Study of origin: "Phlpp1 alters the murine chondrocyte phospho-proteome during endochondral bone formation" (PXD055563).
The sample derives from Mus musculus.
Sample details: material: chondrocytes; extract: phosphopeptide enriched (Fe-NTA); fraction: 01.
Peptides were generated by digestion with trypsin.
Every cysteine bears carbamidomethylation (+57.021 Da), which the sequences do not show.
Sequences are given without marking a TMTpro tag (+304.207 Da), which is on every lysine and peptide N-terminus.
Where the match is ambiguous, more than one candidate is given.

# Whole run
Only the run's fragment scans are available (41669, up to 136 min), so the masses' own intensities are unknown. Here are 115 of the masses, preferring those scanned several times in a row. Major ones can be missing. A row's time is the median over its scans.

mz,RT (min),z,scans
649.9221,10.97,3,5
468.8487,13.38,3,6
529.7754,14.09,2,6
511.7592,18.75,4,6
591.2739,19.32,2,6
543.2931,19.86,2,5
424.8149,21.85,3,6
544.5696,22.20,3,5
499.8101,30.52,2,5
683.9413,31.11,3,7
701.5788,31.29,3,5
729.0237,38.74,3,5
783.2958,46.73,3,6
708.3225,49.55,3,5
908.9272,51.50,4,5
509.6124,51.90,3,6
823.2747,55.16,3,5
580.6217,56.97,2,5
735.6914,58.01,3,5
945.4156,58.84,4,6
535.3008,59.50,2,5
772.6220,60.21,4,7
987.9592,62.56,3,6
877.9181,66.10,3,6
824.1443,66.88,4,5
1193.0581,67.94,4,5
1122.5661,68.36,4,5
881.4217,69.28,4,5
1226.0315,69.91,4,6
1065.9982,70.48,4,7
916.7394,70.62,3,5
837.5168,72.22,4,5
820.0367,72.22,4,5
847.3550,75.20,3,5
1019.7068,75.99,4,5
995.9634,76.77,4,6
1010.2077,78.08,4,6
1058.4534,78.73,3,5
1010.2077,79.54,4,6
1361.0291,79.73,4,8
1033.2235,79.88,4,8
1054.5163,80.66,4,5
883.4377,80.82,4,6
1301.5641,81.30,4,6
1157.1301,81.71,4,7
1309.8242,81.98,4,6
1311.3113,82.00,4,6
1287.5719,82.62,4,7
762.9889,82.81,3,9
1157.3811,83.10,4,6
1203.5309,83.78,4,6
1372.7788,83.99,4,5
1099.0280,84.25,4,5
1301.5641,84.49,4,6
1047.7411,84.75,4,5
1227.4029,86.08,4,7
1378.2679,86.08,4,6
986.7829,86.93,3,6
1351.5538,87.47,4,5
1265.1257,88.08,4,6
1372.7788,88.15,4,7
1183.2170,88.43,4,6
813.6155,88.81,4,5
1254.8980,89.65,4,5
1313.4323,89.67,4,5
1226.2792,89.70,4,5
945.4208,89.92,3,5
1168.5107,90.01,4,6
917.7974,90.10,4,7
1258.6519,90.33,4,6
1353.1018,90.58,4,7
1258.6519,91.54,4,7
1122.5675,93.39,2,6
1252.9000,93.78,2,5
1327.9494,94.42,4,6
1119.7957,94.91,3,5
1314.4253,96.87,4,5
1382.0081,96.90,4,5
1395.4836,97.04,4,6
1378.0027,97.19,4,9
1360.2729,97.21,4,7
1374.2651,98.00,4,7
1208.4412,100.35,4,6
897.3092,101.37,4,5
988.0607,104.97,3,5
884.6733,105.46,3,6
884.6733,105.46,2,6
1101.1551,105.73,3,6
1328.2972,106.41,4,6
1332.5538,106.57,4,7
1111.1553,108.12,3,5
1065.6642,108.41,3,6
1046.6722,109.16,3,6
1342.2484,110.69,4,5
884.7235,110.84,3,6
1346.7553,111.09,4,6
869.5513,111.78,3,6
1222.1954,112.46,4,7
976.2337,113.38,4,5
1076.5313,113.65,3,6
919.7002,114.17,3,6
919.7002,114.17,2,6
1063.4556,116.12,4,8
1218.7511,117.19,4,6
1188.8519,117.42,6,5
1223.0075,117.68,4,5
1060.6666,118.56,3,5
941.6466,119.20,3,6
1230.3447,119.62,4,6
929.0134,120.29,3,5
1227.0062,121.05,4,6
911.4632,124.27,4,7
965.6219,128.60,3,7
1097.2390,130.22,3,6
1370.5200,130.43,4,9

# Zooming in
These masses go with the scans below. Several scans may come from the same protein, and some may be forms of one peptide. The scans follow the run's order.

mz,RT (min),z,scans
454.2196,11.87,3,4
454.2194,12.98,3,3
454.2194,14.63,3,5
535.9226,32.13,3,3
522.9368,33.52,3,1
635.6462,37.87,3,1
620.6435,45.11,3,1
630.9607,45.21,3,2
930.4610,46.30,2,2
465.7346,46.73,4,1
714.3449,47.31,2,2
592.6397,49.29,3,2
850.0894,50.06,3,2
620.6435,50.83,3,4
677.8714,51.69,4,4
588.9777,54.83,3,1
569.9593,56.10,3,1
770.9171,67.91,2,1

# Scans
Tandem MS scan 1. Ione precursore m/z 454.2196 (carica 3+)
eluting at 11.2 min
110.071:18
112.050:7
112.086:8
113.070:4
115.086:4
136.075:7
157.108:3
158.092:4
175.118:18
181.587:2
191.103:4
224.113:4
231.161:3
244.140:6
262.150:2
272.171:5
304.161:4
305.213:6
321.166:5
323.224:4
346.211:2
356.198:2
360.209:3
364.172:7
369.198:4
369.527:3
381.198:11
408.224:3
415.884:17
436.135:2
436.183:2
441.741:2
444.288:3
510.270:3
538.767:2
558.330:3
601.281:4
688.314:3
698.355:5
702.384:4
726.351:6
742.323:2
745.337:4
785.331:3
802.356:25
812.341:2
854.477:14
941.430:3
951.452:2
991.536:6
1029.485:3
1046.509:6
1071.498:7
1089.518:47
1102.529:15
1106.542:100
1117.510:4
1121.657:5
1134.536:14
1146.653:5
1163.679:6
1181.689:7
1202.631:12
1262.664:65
Ion assignments: 110.071 immonium H, 112.086 immonium R-NH3, 136.075 immonium Y, 157.108 y1-H2O, 158.092 y1-NH3, 175.118 y1, 191.103 y3-H3PO4^2, 231.161 b1^2, 244.140 y2-H3PO4, 305.213 tag ion, 360.209 b5^2, 381.198 y3-H3PO4, 441.741 b6^2, 510.270 b7^2, 558.330 b3-NH3, 601.281 y5-H3PO4, 688.314 y6-H3PO4, 702.384 b5-NH3, 745.337 y7-H3PO4, 802.356 y8-H3PO4
Suggested sequence: RGGSGYHS(+79.97)R, high, 99%

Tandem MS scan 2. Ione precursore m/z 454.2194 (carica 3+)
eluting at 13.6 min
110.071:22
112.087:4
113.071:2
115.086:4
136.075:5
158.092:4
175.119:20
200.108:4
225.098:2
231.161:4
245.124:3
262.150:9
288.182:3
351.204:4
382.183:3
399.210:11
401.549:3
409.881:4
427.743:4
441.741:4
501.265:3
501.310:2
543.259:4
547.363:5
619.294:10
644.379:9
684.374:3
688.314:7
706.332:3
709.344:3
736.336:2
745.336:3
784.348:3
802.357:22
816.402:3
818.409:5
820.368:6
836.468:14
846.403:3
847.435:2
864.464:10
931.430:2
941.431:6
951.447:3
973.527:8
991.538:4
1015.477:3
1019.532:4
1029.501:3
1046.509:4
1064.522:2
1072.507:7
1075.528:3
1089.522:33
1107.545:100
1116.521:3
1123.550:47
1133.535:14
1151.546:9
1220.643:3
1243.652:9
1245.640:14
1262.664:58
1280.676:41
Ion assignments: 110.071 immonium H, 112.087 immonium R-NH3, 136.075 immonium Y, 158.092 y1-NH3, 175.119 y1, 200.108 y3^2, 231.161 b1^2, 245.124 y2-NH3, 262.150 y2, 288.182 b3^2, 351.204 b5-H3PO4^2, 382.183 y3-NH3, 399.210 y3, 501.265 b7-H3PO4^2, 501.310 b2-NH3, 547.363 a3, 619.294 y5, 644.379 b4-H3PO4, 688.314 y6-H3PO4, 745.336 y7-H3PO4, 802.357 y8-H3PO4, 864.464 b6-H3PO4
Suggested sequence: RGGS(+79.97)GYHSR, high, 99%

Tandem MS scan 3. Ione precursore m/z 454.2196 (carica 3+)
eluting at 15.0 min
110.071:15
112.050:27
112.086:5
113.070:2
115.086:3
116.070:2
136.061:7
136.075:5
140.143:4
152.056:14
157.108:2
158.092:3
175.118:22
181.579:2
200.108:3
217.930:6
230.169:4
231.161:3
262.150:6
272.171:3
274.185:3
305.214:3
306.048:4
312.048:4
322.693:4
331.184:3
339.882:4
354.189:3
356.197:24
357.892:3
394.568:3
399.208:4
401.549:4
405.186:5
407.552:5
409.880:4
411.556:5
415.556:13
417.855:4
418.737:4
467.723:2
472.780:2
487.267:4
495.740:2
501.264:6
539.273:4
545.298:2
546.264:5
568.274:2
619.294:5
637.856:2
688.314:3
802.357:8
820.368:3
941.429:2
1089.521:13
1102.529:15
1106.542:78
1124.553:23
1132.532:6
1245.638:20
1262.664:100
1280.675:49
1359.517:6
Same precursor as scan 2. Recurring here: that scan's b1^2, y1, y2, y3, y3^2 and y5.
Ion assignments: 110.071 immonium H, 112.086 immonium R-NH3, 136.075 immonium Y, 157.108 y1-H2O, 158.092 y1-NH3, 175.118 y1, 200.108 y3^2, 231.161 b1^2, 262.150 y2, 305.214 tag ion, 322.693 b4-H3PO4^2, 399.208 y3, 501.264 b7-H3PO4^2, 619.294 y5, 688.314 y6-H3PO4, 802.357 y8-H3PO4
Suggested sequence: RGGS(+79.97)GYHSR, fairly high, 90%

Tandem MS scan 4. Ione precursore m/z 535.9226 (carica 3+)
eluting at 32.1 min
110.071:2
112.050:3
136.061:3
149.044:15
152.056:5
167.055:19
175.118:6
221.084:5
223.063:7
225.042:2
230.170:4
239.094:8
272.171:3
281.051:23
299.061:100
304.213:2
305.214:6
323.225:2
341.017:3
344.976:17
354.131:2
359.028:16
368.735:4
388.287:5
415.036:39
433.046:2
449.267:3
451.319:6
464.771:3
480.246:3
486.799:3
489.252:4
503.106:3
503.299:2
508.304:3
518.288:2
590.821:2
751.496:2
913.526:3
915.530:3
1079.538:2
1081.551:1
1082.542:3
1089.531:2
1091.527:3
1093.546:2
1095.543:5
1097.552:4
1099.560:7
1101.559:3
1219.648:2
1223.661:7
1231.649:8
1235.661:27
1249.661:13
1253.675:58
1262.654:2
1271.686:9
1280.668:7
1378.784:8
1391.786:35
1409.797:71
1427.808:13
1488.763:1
Ion assignments: 304.213 y2^2, 305.214 tag ion, 368.735 y3^2, 449.267 b2, 451.319 y1, 518.288 b3-H3PO4
Suggested sequence: SGS(+79.97)SS(+79.97)ERK, very low, 35% / SGS(+79.97)S(+79.97)SERK, very low, 30% / SGSS(+79.97)S(+79.97)ERK, very low, 20%

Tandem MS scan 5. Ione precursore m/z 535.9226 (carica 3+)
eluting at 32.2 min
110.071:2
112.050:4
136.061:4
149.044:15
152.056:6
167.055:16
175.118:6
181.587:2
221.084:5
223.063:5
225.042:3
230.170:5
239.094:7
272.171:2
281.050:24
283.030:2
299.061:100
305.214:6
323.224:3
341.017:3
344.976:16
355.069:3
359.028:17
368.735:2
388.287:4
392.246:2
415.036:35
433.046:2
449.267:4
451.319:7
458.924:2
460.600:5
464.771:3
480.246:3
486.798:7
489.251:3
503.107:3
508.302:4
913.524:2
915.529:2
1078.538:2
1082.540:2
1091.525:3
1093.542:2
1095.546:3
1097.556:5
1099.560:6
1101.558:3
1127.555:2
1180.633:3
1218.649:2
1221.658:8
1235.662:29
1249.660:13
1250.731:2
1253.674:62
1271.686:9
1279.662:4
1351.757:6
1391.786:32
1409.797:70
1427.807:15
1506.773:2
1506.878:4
Ion assignments: 305.214 tag ion, 368.735 y3^2, 392.246 b1, 449.267 b2, 451.319 y1
Suggested sequence: SGS(+79.97)SS(+79.97)ERK, very low, 30% / SGS(+79.97)S(+79.97)SERK, very low, 30% / SGSS(+79.97)S(+79.97)ERK, very low, 25%

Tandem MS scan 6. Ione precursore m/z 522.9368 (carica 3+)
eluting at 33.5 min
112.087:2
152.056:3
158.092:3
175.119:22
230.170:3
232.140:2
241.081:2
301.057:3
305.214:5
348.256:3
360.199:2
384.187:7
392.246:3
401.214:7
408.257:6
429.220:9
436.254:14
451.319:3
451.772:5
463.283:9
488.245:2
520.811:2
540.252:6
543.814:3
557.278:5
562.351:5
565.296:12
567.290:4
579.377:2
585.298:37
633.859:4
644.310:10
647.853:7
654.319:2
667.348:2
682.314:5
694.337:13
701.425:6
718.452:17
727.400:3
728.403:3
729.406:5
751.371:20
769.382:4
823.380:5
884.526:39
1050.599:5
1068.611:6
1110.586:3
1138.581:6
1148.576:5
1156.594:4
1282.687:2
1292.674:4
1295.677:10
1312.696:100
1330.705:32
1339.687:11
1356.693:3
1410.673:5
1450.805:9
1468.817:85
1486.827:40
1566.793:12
Ion assignments: 112.087 immonium R-NH3, 158.092 y1-NH3, 175.119 y1, 305.214 tag ion, 384.187 y3-NH3, 392.246 b1, 401.214 y3, 408.257 b5^2, 463.283 b2, 488.245 y4, 562.351 b3, 567.290 y5-H2O, 585.298 y5, 647.853 b10-H3PO4^2, 654.319 y6-H3PO4, 701.425 b4-NH3, 718.452 b4, 751.371 y7-H3PO4, 884.526 b6-H3PO4, 1068.611 b8-H3PO4, 1148.576 b8-H2O, 1566.793 prec
Suggested sequence: SAVRPS(+79.97)PSPER, high, 99%

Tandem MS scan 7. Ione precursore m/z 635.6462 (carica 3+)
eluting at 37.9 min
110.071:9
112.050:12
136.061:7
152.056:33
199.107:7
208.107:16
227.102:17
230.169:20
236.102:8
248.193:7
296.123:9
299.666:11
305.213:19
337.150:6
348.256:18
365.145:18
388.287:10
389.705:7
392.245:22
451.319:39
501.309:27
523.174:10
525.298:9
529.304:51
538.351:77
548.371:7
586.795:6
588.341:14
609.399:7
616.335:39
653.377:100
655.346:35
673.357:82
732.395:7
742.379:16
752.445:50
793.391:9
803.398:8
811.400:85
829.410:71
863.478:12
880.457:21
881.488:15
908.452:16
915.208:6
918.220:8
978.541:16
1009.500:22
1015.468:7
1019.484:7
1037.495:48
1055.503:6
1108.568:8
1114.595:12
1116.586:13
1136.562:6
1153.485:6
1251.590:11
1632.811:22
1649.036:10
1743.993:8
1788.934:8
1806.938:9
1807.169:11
Ion assignments: 110.071 immonium H, 199.107 int. PE-CO, 227.102 int. PE, 299.666 b3-H2O^2, 305.213 tag ion, 392.245 b1, 451.319 y1, 501.309 a2, 529.304 b2, 538.351 y2, 588.341 a3, 616.335 b3, 653.377 y3, 655.346 b4-H2O, 673.357 b4, 742.379 b5-H2O, 752.445 y4, 829.410 b6-H3PO4, 863.478 y5-H2O, 881.488 y5, 978.541 y6, 1055.503 b8-H3PO4, 1153.485 b8
Suggested sequence: SHSGSS(+79.97)PEVDSK, fairly high, 85% / SHSGS(+79.97)SPEVDSK, very low, 15%

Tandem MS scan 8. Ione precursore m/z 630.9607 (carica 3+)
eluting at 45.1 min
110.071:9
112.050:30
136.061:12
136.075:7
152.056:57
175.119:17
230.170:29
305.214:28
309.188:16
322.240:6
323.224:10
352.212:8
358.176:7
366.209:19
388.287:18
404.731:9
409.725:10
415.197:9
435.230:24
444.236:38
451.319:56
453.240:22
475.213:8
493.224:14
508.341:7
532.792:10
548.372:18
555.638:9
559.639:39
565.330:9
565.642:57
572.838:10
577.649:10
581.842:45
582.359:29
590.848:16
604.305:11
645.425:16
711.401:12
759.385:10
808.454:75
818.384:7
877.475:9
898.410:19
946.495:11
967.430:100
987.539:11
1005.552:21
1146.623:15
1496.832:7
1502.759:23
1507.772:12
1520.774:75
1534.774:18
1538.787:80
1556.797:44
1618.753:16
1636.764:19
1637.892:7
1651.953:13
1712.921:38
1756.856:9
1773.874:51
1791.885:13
Ion assignments: 305.214 tag ion, 309.188 b3-H3PO4^2, 358.176 b3^2, 366.209 b4-H3PO4^2, 404.731 y4^2, 409.725 b5-H3PO4^2, 415.197 b4^2, 451.319 y1, 493.224 b6-H3PO4^2, 565.330 y2-NH3, 582.359 y2, 711.401 y3, 808.454 y4, 877.475 y5-H3PO4, 898.410 b5-H2O
Suggested sequence: S(+79.97)RSNSS(+79.97)PEMK, low, 55% / SRS(+79.97)NSS(+79.97)PEMK, low, 40%

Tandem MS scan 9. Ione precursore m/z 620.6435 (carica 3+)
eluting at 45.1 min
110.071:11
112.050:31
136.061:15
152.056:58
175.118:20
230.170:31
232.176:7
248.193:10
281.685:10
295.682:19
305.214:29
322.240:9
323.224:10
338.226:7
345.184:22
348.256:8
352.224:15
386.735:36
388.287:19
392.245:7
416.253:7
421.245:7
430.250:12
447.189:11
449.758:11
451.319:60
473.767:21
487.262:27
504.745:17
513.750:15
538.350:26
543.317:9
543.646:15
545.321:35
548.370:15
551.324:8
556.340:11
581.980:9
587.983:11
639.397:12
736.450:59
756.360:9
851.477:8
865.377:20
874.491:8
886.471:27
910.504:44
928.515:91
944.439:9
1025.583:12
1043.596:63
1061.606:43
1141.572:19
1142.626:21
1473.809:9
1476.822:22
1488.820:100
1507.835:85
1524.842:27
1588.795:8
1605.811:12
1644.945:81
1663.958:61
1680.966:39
Ion assignments: 295.682 b2^2, 305.214 tag ion, 352.224 b3^2, 386.735 b4-H3PO4^2, 430.250 b5-H3PO4^2, 451.319 y1, 513.750 b6-H3PO4^2, 538.350 y2, 587.983 prec-H3PO4^3, 639.397 y3, 736.450 y4
Suggested sequence: REIS(+79.97)SS(+79.97)PTSK, fairly high, 95%

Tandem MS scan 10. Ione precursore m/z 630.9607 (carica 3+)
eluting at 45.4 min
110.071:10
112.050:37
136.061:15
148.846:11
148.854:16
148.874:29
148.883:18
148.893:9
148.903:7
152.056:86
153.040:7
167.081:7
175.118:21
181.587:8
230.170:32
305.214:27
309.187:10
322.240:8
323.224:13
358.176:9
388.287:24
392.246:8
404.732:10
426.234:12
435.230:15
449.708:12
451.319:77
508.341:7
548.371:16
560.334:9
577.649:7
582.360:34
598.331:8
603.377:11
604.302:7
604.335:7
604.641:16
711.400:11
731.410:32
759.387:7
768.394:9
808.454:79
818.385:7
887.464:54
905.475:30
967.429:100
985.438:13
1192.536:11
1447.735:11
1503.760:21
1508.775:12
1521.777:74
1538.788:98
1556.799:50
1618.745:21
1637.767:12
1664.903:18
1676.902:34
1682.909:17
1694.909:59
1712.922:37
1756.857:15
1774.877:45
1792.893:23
Ion assignments: 305.214 tag ion, 309.187 b3-H3PO4^2, 358.176 b3^2, 392.246 b1, 404.732 y4^2, 449.708 b5-H3PO4^2, 451.319 y1, 582.360 y2, 711.400 y3, 731.410 b4-H3PO4, 808.454 y4, 985.438 b6-H3PO4
Suggested sequence: SRS(+79.97)NS(+79.97)SPEMK, medium, 80% / SRS(+79.97)NSS(+79.97)PEMK, very low, 15%

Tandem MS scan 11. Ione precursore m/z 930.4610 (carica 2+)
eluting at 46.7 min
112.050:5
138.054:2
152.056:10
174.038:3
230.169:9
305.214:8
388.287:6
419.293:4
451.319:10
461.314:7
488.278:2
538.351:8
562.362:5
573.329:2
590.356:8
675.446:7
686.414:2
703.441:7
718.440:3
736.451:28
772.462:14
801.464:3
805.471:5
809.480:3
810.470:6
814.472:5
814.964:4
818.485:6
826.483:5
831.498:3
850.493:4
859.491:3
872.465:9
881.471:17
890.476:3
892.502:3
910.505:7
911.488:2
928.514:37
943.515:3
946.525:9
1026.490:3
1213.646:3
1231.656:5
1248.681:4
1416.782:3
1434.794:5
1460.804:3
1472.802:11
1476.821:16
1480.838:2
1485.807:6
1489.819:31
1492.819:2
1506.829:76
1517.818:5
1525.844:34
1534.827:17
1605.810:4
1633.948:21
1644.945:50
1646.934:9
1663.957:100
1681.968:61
The same neutral mass as scan 9, at another charge, but 2 min later. Shared peaks include scan 9's y1, y2 and y4.
Ion assignments: 305.214 tag ion, 451.319 y1, 461.314 b1, 538.351 y2, 562.362 a2, 573.329 b2-NH3, 590.356 b2, 675.446 a3, 686.414 b3-NH3, 703.441 b3, 718.440 y4-H2O, 736.451 y4, 772.462 b4-H3PO4, 805.471 y5-H3PO4, 859.491 b5-H3PO4, 881.471 prec-H3PO4^2, 892.502 y6-H3PO4, 1026.490 b6-H3PO4
Suggested sequence: REIS(+79.97)SS(+79.97)PTSK, fairly high, 85% / REIS(+79.97)SSPT(+79.97)SK, very low, 5%

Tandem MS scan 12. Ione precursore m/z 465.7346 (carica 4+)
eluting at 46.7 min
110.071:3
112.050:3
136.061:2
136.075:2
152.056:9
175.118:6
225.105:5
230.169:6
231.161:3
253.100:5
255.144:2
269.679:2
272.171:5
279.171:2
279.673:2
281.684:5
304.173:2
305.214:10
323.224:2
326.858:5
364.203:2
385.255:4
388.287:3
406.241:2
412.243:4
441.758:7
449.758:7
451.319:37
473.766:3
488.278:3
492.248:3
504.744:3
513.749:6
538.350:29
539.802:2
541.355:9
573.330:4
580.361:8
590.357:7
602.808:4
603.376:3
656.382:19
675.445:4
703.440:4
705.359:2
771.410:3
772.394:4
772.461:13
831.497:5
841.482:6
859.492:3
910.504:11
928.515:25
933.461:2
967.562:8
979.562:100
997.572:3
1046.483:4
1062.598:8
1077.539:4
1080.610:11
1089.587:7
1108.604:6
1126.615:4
Ion assignments: 231.161 b1^2, 269.679 y2^2, 305.214 tag ion, 451.319 y1, 513.749 b6-H3PO4^2, 538.350 y2, 573.330 b2-NH3, 590.357 b2, 675.445 a3, 703.440 b3, 772.461 b4-H3PO4, 859.492 b5-H3PO4
Suggested sequence: REIS(+79.97)SS(+79.97)PTSK, low, 50% / REISS(+79.97)S(+79.97)PTSK, very low, 35% / REISSS(+79.97)PT(+79.97)SK, very low, 5%

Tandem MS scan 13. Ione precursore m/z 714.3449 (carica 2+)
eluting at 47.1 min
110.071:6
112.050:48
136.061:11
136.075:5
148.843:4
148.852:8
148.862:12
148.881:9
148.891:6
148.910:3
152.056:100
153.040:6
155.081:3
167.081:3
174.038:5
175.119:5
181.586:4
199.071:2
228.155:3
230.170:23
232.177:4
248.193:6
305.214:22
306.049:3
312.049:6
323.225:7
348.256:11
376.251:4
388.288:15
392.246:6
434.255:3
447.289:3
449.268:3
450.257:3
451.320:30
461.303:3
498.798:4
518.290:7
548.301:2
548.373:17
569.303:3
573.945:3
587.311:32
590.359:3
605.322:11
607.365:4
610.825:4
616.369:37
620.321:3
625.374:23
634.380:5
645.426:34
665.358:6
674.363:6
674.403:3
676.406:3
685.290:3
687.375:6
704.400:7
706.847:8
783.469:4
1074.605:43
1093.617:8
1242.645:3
Ion assignments: 305.214 tag ion, 392.246 b1, 449.268 b2, 451.320 y1, 518.290 b3-H3PO4, 548.373 y2, 645.426 y3, 665.358 prec-H3PO4^2, 685.290 b4-H3PO4
Suggested sequence: SGS(+79.97)S(+79.97)PPK, high, 99%

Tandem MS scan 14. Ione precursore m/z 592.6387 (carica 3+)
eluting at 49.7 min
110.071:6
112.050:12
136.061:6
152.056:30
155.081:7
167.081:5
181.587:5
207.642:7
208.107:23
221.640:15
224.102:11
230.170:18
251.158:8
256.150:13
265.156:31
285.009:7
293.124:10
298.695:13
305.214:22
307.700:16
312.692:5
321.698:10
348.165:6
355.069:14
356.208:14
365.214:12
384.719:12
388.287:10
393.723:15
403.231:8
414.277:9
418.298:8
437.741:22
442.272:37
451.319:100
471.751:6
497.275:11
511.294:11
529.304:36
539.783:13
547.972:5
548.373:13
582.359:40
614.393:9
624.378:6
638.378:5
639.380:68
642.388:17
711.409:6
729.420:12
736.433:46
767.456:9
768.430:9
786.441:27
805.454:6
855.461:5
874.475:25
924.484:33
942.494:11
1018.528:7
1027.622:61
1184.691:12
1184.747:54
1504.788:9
Ion assignments: 110.071 immonium H, 155.081 int. PG, 221.640 b1^2, 256.150 b2-H2O^2, 265.156 b2^2, 305.214 tag ion, 312.692 b3-H2O^2, 321.698 b3^2, 356.208 b4-H2O^2, 365.214 b4^2, 384.719 b5-H2O^2, 393.723 b5^2, 403.231 y5-H3PO4^2, 414.277 a1, 442.272 b1, 451.319 y1, 471.751 b7-H3PO4^2, 511.294 b2-H2O, 529.304 b2, 582.359 y2, 614.393 a3, 624.378 b3-H2O, 639.380 y3, 642.388 b3, 711.409 b4-H2O, 729.420 b4, 736.433 y4, 768.430 b5-H2O, 786.441 b5, 805.454 y5-H3PO4, 855.461 b6-H2O, 942.494 b7-H3PO4
Suggested sequence: HSLSGSS(+79.97)PGMK, fairly high, 95%

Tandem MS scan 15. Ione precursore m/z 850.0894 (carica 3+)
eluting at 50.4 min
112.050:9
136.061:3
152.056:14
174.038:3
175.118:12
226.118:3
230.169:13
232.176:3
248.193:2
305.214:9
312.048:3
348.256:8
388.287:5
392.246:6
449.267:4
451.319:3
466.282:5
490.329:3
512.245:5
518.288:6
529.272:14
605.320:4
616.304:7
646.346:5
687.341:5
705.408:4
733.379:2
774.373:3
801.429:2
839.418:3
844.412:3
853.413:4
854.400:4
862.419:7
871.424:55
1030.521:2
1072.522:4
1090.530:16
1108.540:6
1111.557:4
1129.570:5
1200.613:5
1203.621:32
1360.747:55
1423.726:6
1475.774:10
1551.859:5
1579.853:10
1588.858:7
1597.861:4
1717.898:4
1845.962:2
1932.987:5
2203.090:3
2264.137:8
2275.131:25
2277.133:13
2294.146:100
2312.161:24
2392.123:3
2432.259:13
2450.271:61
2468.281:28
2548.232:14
Ion assignments: 175.118 y1, 305.214 tag ion, 392.246 b1, 449.267 b2, 512.245 y4-NH3, 518.288 b3-H3PO4, 529.272 y4, 605.320 b4-H3PO4, 616.304 y5, 687.341 y6, 733.379 b5-H3PO4, 774.373 y7, 839.418 b10^2, 844.412 prec-NH3^3, 853.413 y8-H2O, 854.400 y8-NH3, 862.419 b6-H3PO4, 871.424 y8, 1090.530 b8-H3PO4, 1360.747 y10, 1475.774 y11, 1579.853 b10-H3PO4, 1588.858 y12, 1717.898 y13, 1845.962 y14, 2548.232 prec
Suggested sequence: SGS(+79.97)SQELDGKPSASPQER, fairly high, 85% / SGSS(+79.97)QELDGKPSASPQER, very low, 10%

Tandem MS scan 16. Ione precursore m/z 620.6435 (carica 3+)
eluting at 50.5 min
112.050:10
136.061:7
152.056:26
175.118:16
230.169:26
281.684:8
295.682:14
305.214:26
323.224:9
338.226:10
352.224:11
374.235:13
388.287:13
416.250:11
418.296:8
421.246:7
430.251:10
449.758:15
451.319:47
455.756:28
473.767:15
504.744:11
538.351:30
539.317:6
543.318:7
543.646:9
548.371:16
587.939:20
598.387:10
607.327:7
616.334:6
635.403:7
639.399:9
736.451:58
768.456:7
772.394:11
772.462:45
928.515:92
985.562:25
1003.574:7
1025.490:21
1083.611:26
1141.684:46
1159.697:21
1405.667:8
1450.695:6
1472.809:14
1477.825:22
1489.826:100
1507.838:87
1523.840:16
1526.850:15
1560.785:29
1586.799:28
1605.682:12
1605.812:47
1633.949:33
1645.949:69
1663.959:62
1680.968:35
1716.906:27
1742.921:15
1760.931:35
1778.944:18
Ion assignments: 295.682 b2^2, 305.214 tag ion, 352.224 b3^2, 430.251 b5-H3PO4^2, 451.319 y1, 538.351 y2, 639.399 y3, 736.451 y4, 772.462 b4-H2O
Suggested sequence: REISS(+79.97)S(+79.97)PTSK, low, 45% / REIS(+79.97)SS(+79.97)PTSK, low, 45%

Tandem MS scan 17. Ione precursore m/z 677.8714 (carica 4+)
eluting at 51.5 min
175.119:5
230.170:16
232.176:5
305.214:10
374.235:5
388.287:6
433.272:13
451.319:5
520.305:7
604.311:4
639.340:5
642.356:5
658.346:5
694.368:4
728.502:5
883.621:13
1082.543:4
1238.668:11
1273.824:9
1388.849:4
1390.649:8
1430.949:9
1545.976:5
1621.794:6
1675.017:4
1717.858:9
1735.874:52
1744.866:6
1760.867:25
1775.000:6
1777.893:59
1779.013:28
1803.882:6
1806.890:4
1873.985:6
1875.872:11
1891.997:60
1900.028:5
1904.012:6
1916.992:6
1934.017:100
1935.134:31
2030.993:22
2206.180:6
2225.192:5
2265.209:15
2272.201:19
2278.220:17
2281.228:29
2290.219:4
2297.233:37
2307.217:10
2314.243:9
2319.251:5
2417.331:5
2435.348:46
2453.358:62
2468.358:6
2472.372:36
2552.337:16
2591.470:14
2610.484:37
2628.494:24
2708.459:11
Ion assignments: 305.214 tag ion, 433.272 b1, 451.319 y1, 520.305 b2, 694.368 b4, 883.621 y2, 1430.949 y4, 1545.976 y5, 1675.017 y6, 1900.028 y7-H2O, 2708.459 prec
Suggested sequence: QSSSPY(+79.97)EDKDKK, medium, 65% / QSSS(+79.97)PYEDKDKK, very low, 15% / QSS(+79.97)SPYEDKDKK, very low, 5%

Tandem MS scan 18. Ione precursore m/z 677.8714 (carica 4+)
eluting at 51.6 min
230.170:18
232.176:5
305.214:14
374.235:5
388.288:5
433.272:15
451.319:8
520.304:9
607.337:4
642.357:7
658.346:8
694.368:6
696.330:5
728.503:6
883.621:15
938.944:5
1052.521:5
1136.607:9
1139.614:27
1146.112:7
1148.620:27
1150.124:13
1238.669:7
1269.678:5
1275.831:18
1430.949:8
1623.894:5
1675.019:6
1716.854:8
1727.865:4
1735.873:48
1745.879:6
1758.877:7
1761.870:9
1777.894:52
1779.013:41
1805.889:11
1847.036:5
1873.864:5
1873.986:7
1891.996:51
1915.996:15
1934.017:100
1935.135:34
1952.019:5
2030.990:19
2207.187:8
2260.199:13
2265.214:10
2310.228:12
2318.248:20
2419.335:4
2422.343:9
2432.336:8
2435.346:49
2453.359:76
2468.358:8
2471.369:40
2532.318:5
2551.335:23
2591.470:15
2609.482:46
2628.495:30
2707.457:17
Ion assignments: 305.214 tag ion, 433.272 b1, 451.319 y1, 520.304 b2, 607.337 b3, 694.368 b4, 883.621 y2, 1430.949 y4, 1675.019 y6
Suggested sequence: QSSSPY(+79.97)EDKDKK, low, 50% / QSSS(+79.97)PYEDKDKK, low, 40%

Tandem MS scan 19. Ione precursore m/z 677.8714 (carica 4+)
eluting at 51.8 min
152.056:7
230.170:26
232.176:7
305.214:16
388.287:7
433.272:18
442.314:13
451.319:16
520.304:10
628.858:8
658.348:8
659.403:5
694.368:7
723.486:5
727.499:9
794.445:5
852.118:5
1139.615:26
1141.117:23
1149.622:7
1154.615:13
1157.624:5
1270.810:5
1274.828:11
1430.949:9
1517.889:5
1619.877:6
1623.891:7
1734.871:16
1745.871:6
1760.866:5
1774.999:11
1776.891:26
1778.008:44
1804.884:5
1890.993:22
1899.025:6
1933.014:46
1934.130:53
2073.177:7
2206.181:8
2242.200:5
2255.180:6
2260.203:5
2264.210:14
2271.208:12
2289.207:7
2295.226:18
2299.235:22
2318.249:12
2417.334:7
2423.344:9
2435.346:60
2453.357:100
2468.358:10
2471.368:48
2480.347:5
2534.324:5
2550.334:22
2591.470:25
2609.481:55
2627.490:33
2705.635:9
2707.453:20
Ion assignments: 305.214 tag ion, 433.272 b1, 442.314 y2^2, 451.319 y1, 520.304 b2, 694.368 b4, 1430.949 y4
Suggested sequence: QSSSPY(+79.97)EDKDKK, medium, 80% / QSSS(+79.97)PYEDKDKK, very low, 5%

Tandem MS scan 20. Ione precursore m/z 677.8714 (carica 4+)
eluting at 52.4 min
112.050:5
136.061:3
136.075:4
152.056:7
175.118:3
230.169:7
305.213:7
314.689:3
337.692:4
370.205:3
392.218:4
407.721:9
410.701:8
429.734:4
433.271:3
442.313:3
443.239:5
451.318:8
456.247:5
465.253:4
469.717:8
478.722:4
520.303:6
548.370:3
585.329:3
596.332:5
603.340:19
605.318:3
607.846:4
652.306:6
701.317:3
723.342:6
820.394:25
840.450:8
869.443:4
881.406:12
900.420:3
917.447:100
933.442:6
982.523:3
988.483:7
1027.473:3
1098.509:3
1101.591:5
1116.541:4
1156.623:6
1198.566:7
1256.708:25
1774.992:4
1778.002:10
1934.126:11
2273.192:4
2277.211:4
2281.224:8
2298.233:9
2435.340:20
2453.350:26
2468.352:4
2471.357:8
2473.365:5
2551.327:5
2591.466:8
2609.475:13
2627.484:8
Ion assignments: 136.075 immonium Y, 305.213 tag ion, 433.271 b1, 442.313 y2^2, 451.318 y1, 520.303 b2
Suggested sequence: QSSS(+79.97)PYEDKDKK, low, 55% / QSS(+79.97)SPYEDKDKK, very low, 15% / QSSSPY(+79.97)EDKDKK, very low, 15%

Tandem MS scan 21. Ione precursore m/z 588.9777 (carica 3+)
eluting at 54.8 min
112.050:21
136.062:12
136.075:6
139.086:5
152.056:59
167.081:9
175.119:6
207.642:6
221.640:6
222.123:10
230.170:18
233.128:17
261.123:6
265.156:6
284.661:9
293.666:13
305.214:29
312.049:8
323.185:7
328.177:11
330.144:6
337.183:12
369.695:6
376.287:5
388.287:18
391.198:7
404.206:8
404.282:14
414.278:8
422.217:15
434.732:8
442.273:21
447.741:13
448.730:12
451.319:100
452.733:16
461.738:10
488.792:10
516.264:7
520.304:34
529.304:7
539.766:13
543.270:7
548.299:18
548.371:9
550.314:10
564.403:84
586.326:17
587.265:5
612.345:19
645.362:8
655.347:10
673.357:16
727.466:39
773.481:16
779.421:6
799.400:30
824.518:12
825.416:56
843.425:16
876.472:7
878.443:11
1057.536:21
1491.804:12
Ion assignments: 136.075 immonium Y, 221.640 b1^2, 265.156 b2^2, 284.661 b3-H2O^2, 293.666 b3^2, 305.214 tag ion, 328.177 b4-H2O^2, 337.183 b4^2, 414.278 a1, 422.217 b6-H3PO4^2, 442.273 b1, 451.319 y1, 529.304 b2, 564.403 y2, 586.326 b3, 645.362 a4, 655.347 b4-H2O, 673.357 b4, 727.466 y3, 824.518 y4, 843.425 b6-H3PO4
Suggested sequence: HSGSTS(+79.97)PYLK, fairly high, 85% / HSGST(+79.97)SPYLK, very low, 15%

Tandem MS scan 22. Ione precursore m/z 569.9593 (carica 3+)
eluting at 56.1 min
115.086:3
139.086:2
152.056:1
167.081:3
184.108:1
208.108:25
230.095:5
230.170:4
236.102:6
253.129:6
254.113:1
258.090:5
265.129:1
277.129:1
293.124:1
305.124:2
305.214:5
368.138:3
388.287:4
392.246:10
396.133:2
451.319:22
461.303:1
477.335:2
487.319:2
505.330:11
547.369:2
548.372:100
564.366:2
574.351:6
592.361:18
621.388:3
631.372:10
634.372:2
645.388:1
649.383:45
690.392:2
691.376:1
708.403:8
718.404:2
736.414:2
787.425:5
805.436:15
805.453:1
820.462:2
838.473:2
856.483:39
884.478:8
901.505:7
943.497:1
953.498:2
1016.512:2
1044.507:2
Ion assignments: 230.095 int. PC-CO, 258.090 int. PC, 305.214 tag ion, 392.246 b1, 451.319 y1, 477.335 a2, 487.319 b2-H2O, 505.330 b2, 548.372 y2, 564.366 a3, 574.351 b3-H2O, 592.361 b3, 621.388 a4, 631.372 b4-H2O, 649.383 b4, 690.392 y3-H2O, 691.376 y3-NH3, 708.403 y3, 718.404 b5-H2O, 736.414 b5, 805.436 b6-H3PO4, 805.453 y4
Suggested sequence: SLSGSS(+79.97)PCPK, high, 99%

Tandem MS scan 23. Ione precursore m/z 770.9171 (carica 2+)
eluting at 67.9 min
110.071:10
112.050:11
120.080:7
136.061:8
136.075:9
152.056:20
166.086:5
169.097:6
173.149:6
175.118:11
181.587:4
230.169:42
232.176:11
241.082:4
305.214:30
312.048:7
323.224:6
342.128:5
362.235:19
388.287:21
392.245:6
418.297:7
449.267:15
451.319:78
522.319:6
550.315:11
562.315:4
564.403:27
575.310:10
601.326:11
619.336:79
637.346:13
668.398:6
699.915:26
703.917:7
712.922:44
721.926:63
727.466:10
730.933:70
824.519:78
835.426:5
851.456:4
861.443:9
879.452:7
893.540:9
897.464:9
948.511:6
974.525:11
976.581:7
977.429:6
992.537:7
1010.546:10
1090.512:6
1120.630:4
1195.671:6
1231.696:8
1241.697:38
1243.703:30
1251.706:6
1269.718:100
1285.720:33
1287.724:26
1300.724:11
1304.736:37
Against scan 21, the neutral mass is about 224.09 Da lighter. The peaks in common include scan 21's y1, y2, y3 and y4. Moved by the same mass: scan 21's b3 to 362.235 (b1 here), b4 to 449.267 (b2 here).
Ion assignments: 136.075 immonium Y, 305.214 tag ion, 362.235 b1, 449.267 b2, 451.319 y1, 522.319 a3, 550.315 b3, 564.403 y2, 619.336 b4-H3PO4, 721.926 prec-H3PO4^2, 727.466 y3, 824.519 y4, 879.452 b6-H3PO4, 893.540 y5-H3PO4, 977.429 b6, 992.537 b7-H3PO4, 1090.512 b7
Suggested sequence: GSTS(+79.97)PYLK, high, 99%

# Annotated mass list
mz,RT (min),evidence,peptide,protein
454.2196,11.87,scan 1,RGGSGYHS(+79.97)R,Srrm2
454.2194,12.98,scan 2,RGGS(+79.97)GYHSR,Srrm2
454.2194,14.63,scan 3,RGGS(+79.97)GYHSR,Srrm2
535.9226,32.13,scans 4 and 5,SGS(+79.97)SS(+79.97)ERK (only a guess),"Srrm2, if the peptide is right"
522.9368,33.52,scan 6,SAVRPS(+79.97)PSPER,Srrm2
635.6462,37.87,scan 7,SHSGSS(+79.97)PEVDSK (site uncertain),Srrm2
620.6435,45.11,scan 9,REIS(+79.97)SS(+79.97)PTSK,Srrm2
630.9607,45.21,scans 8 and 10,SRS(+79.97)NS(+79.97)SPEMK (site uncertain),Srrm2
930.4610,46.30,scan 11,REIS(+79.97)SS(+79.97)PTSK (site uncertain),Srrm2
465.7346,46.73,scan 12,REIS(+79.97)SS(+79.97)PTSK (site uncertain),Srrm2
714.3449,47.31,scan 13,SGS(+79.97)S(+79.97)PPK,Srrm2
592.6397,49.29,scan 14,HSLSGSS(+79.97)PGMK,Srrm2
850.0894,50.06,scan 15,SGS(+79.97)SQELDGKPSASPQER (site uncertain),Srrm2
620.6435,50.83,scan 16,REISS(+79.97)S(+79.97)PTSK (site uncertain),Srrm2
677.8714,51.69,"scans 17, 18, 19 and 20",QSSSPY(+79.97)EDKDKK (site uncertain),Srrm2
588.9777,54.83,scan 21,HSGSTS(+79.97)PYLK (site uncertain),Srrm2
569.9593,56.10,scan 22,SLSGSS(+79.97)PCPK,Srrm2
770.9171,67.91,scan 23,GSTS(+79.97)PYLK,Srrm2

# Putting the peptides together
- Scans 1, 2, 3, 5, 6, 7, 8, 9, 10, 11, 12, 13, 14, 15, 16, 17, 18, 19, 20, 21, 22 and 23: 13 peptides of Serine/arginine repetitive matrix protein 2 (Srrm2, Q8BTI8). These scans cover residues 330-341, 344-354, 449-458, 722-729, 739-748, 773-782, 794-800, 959-968, 1413-1423, 1495-1512, 1533-1544 and 1771-1779 of its 2703 residues. Scan 4 may belong here too.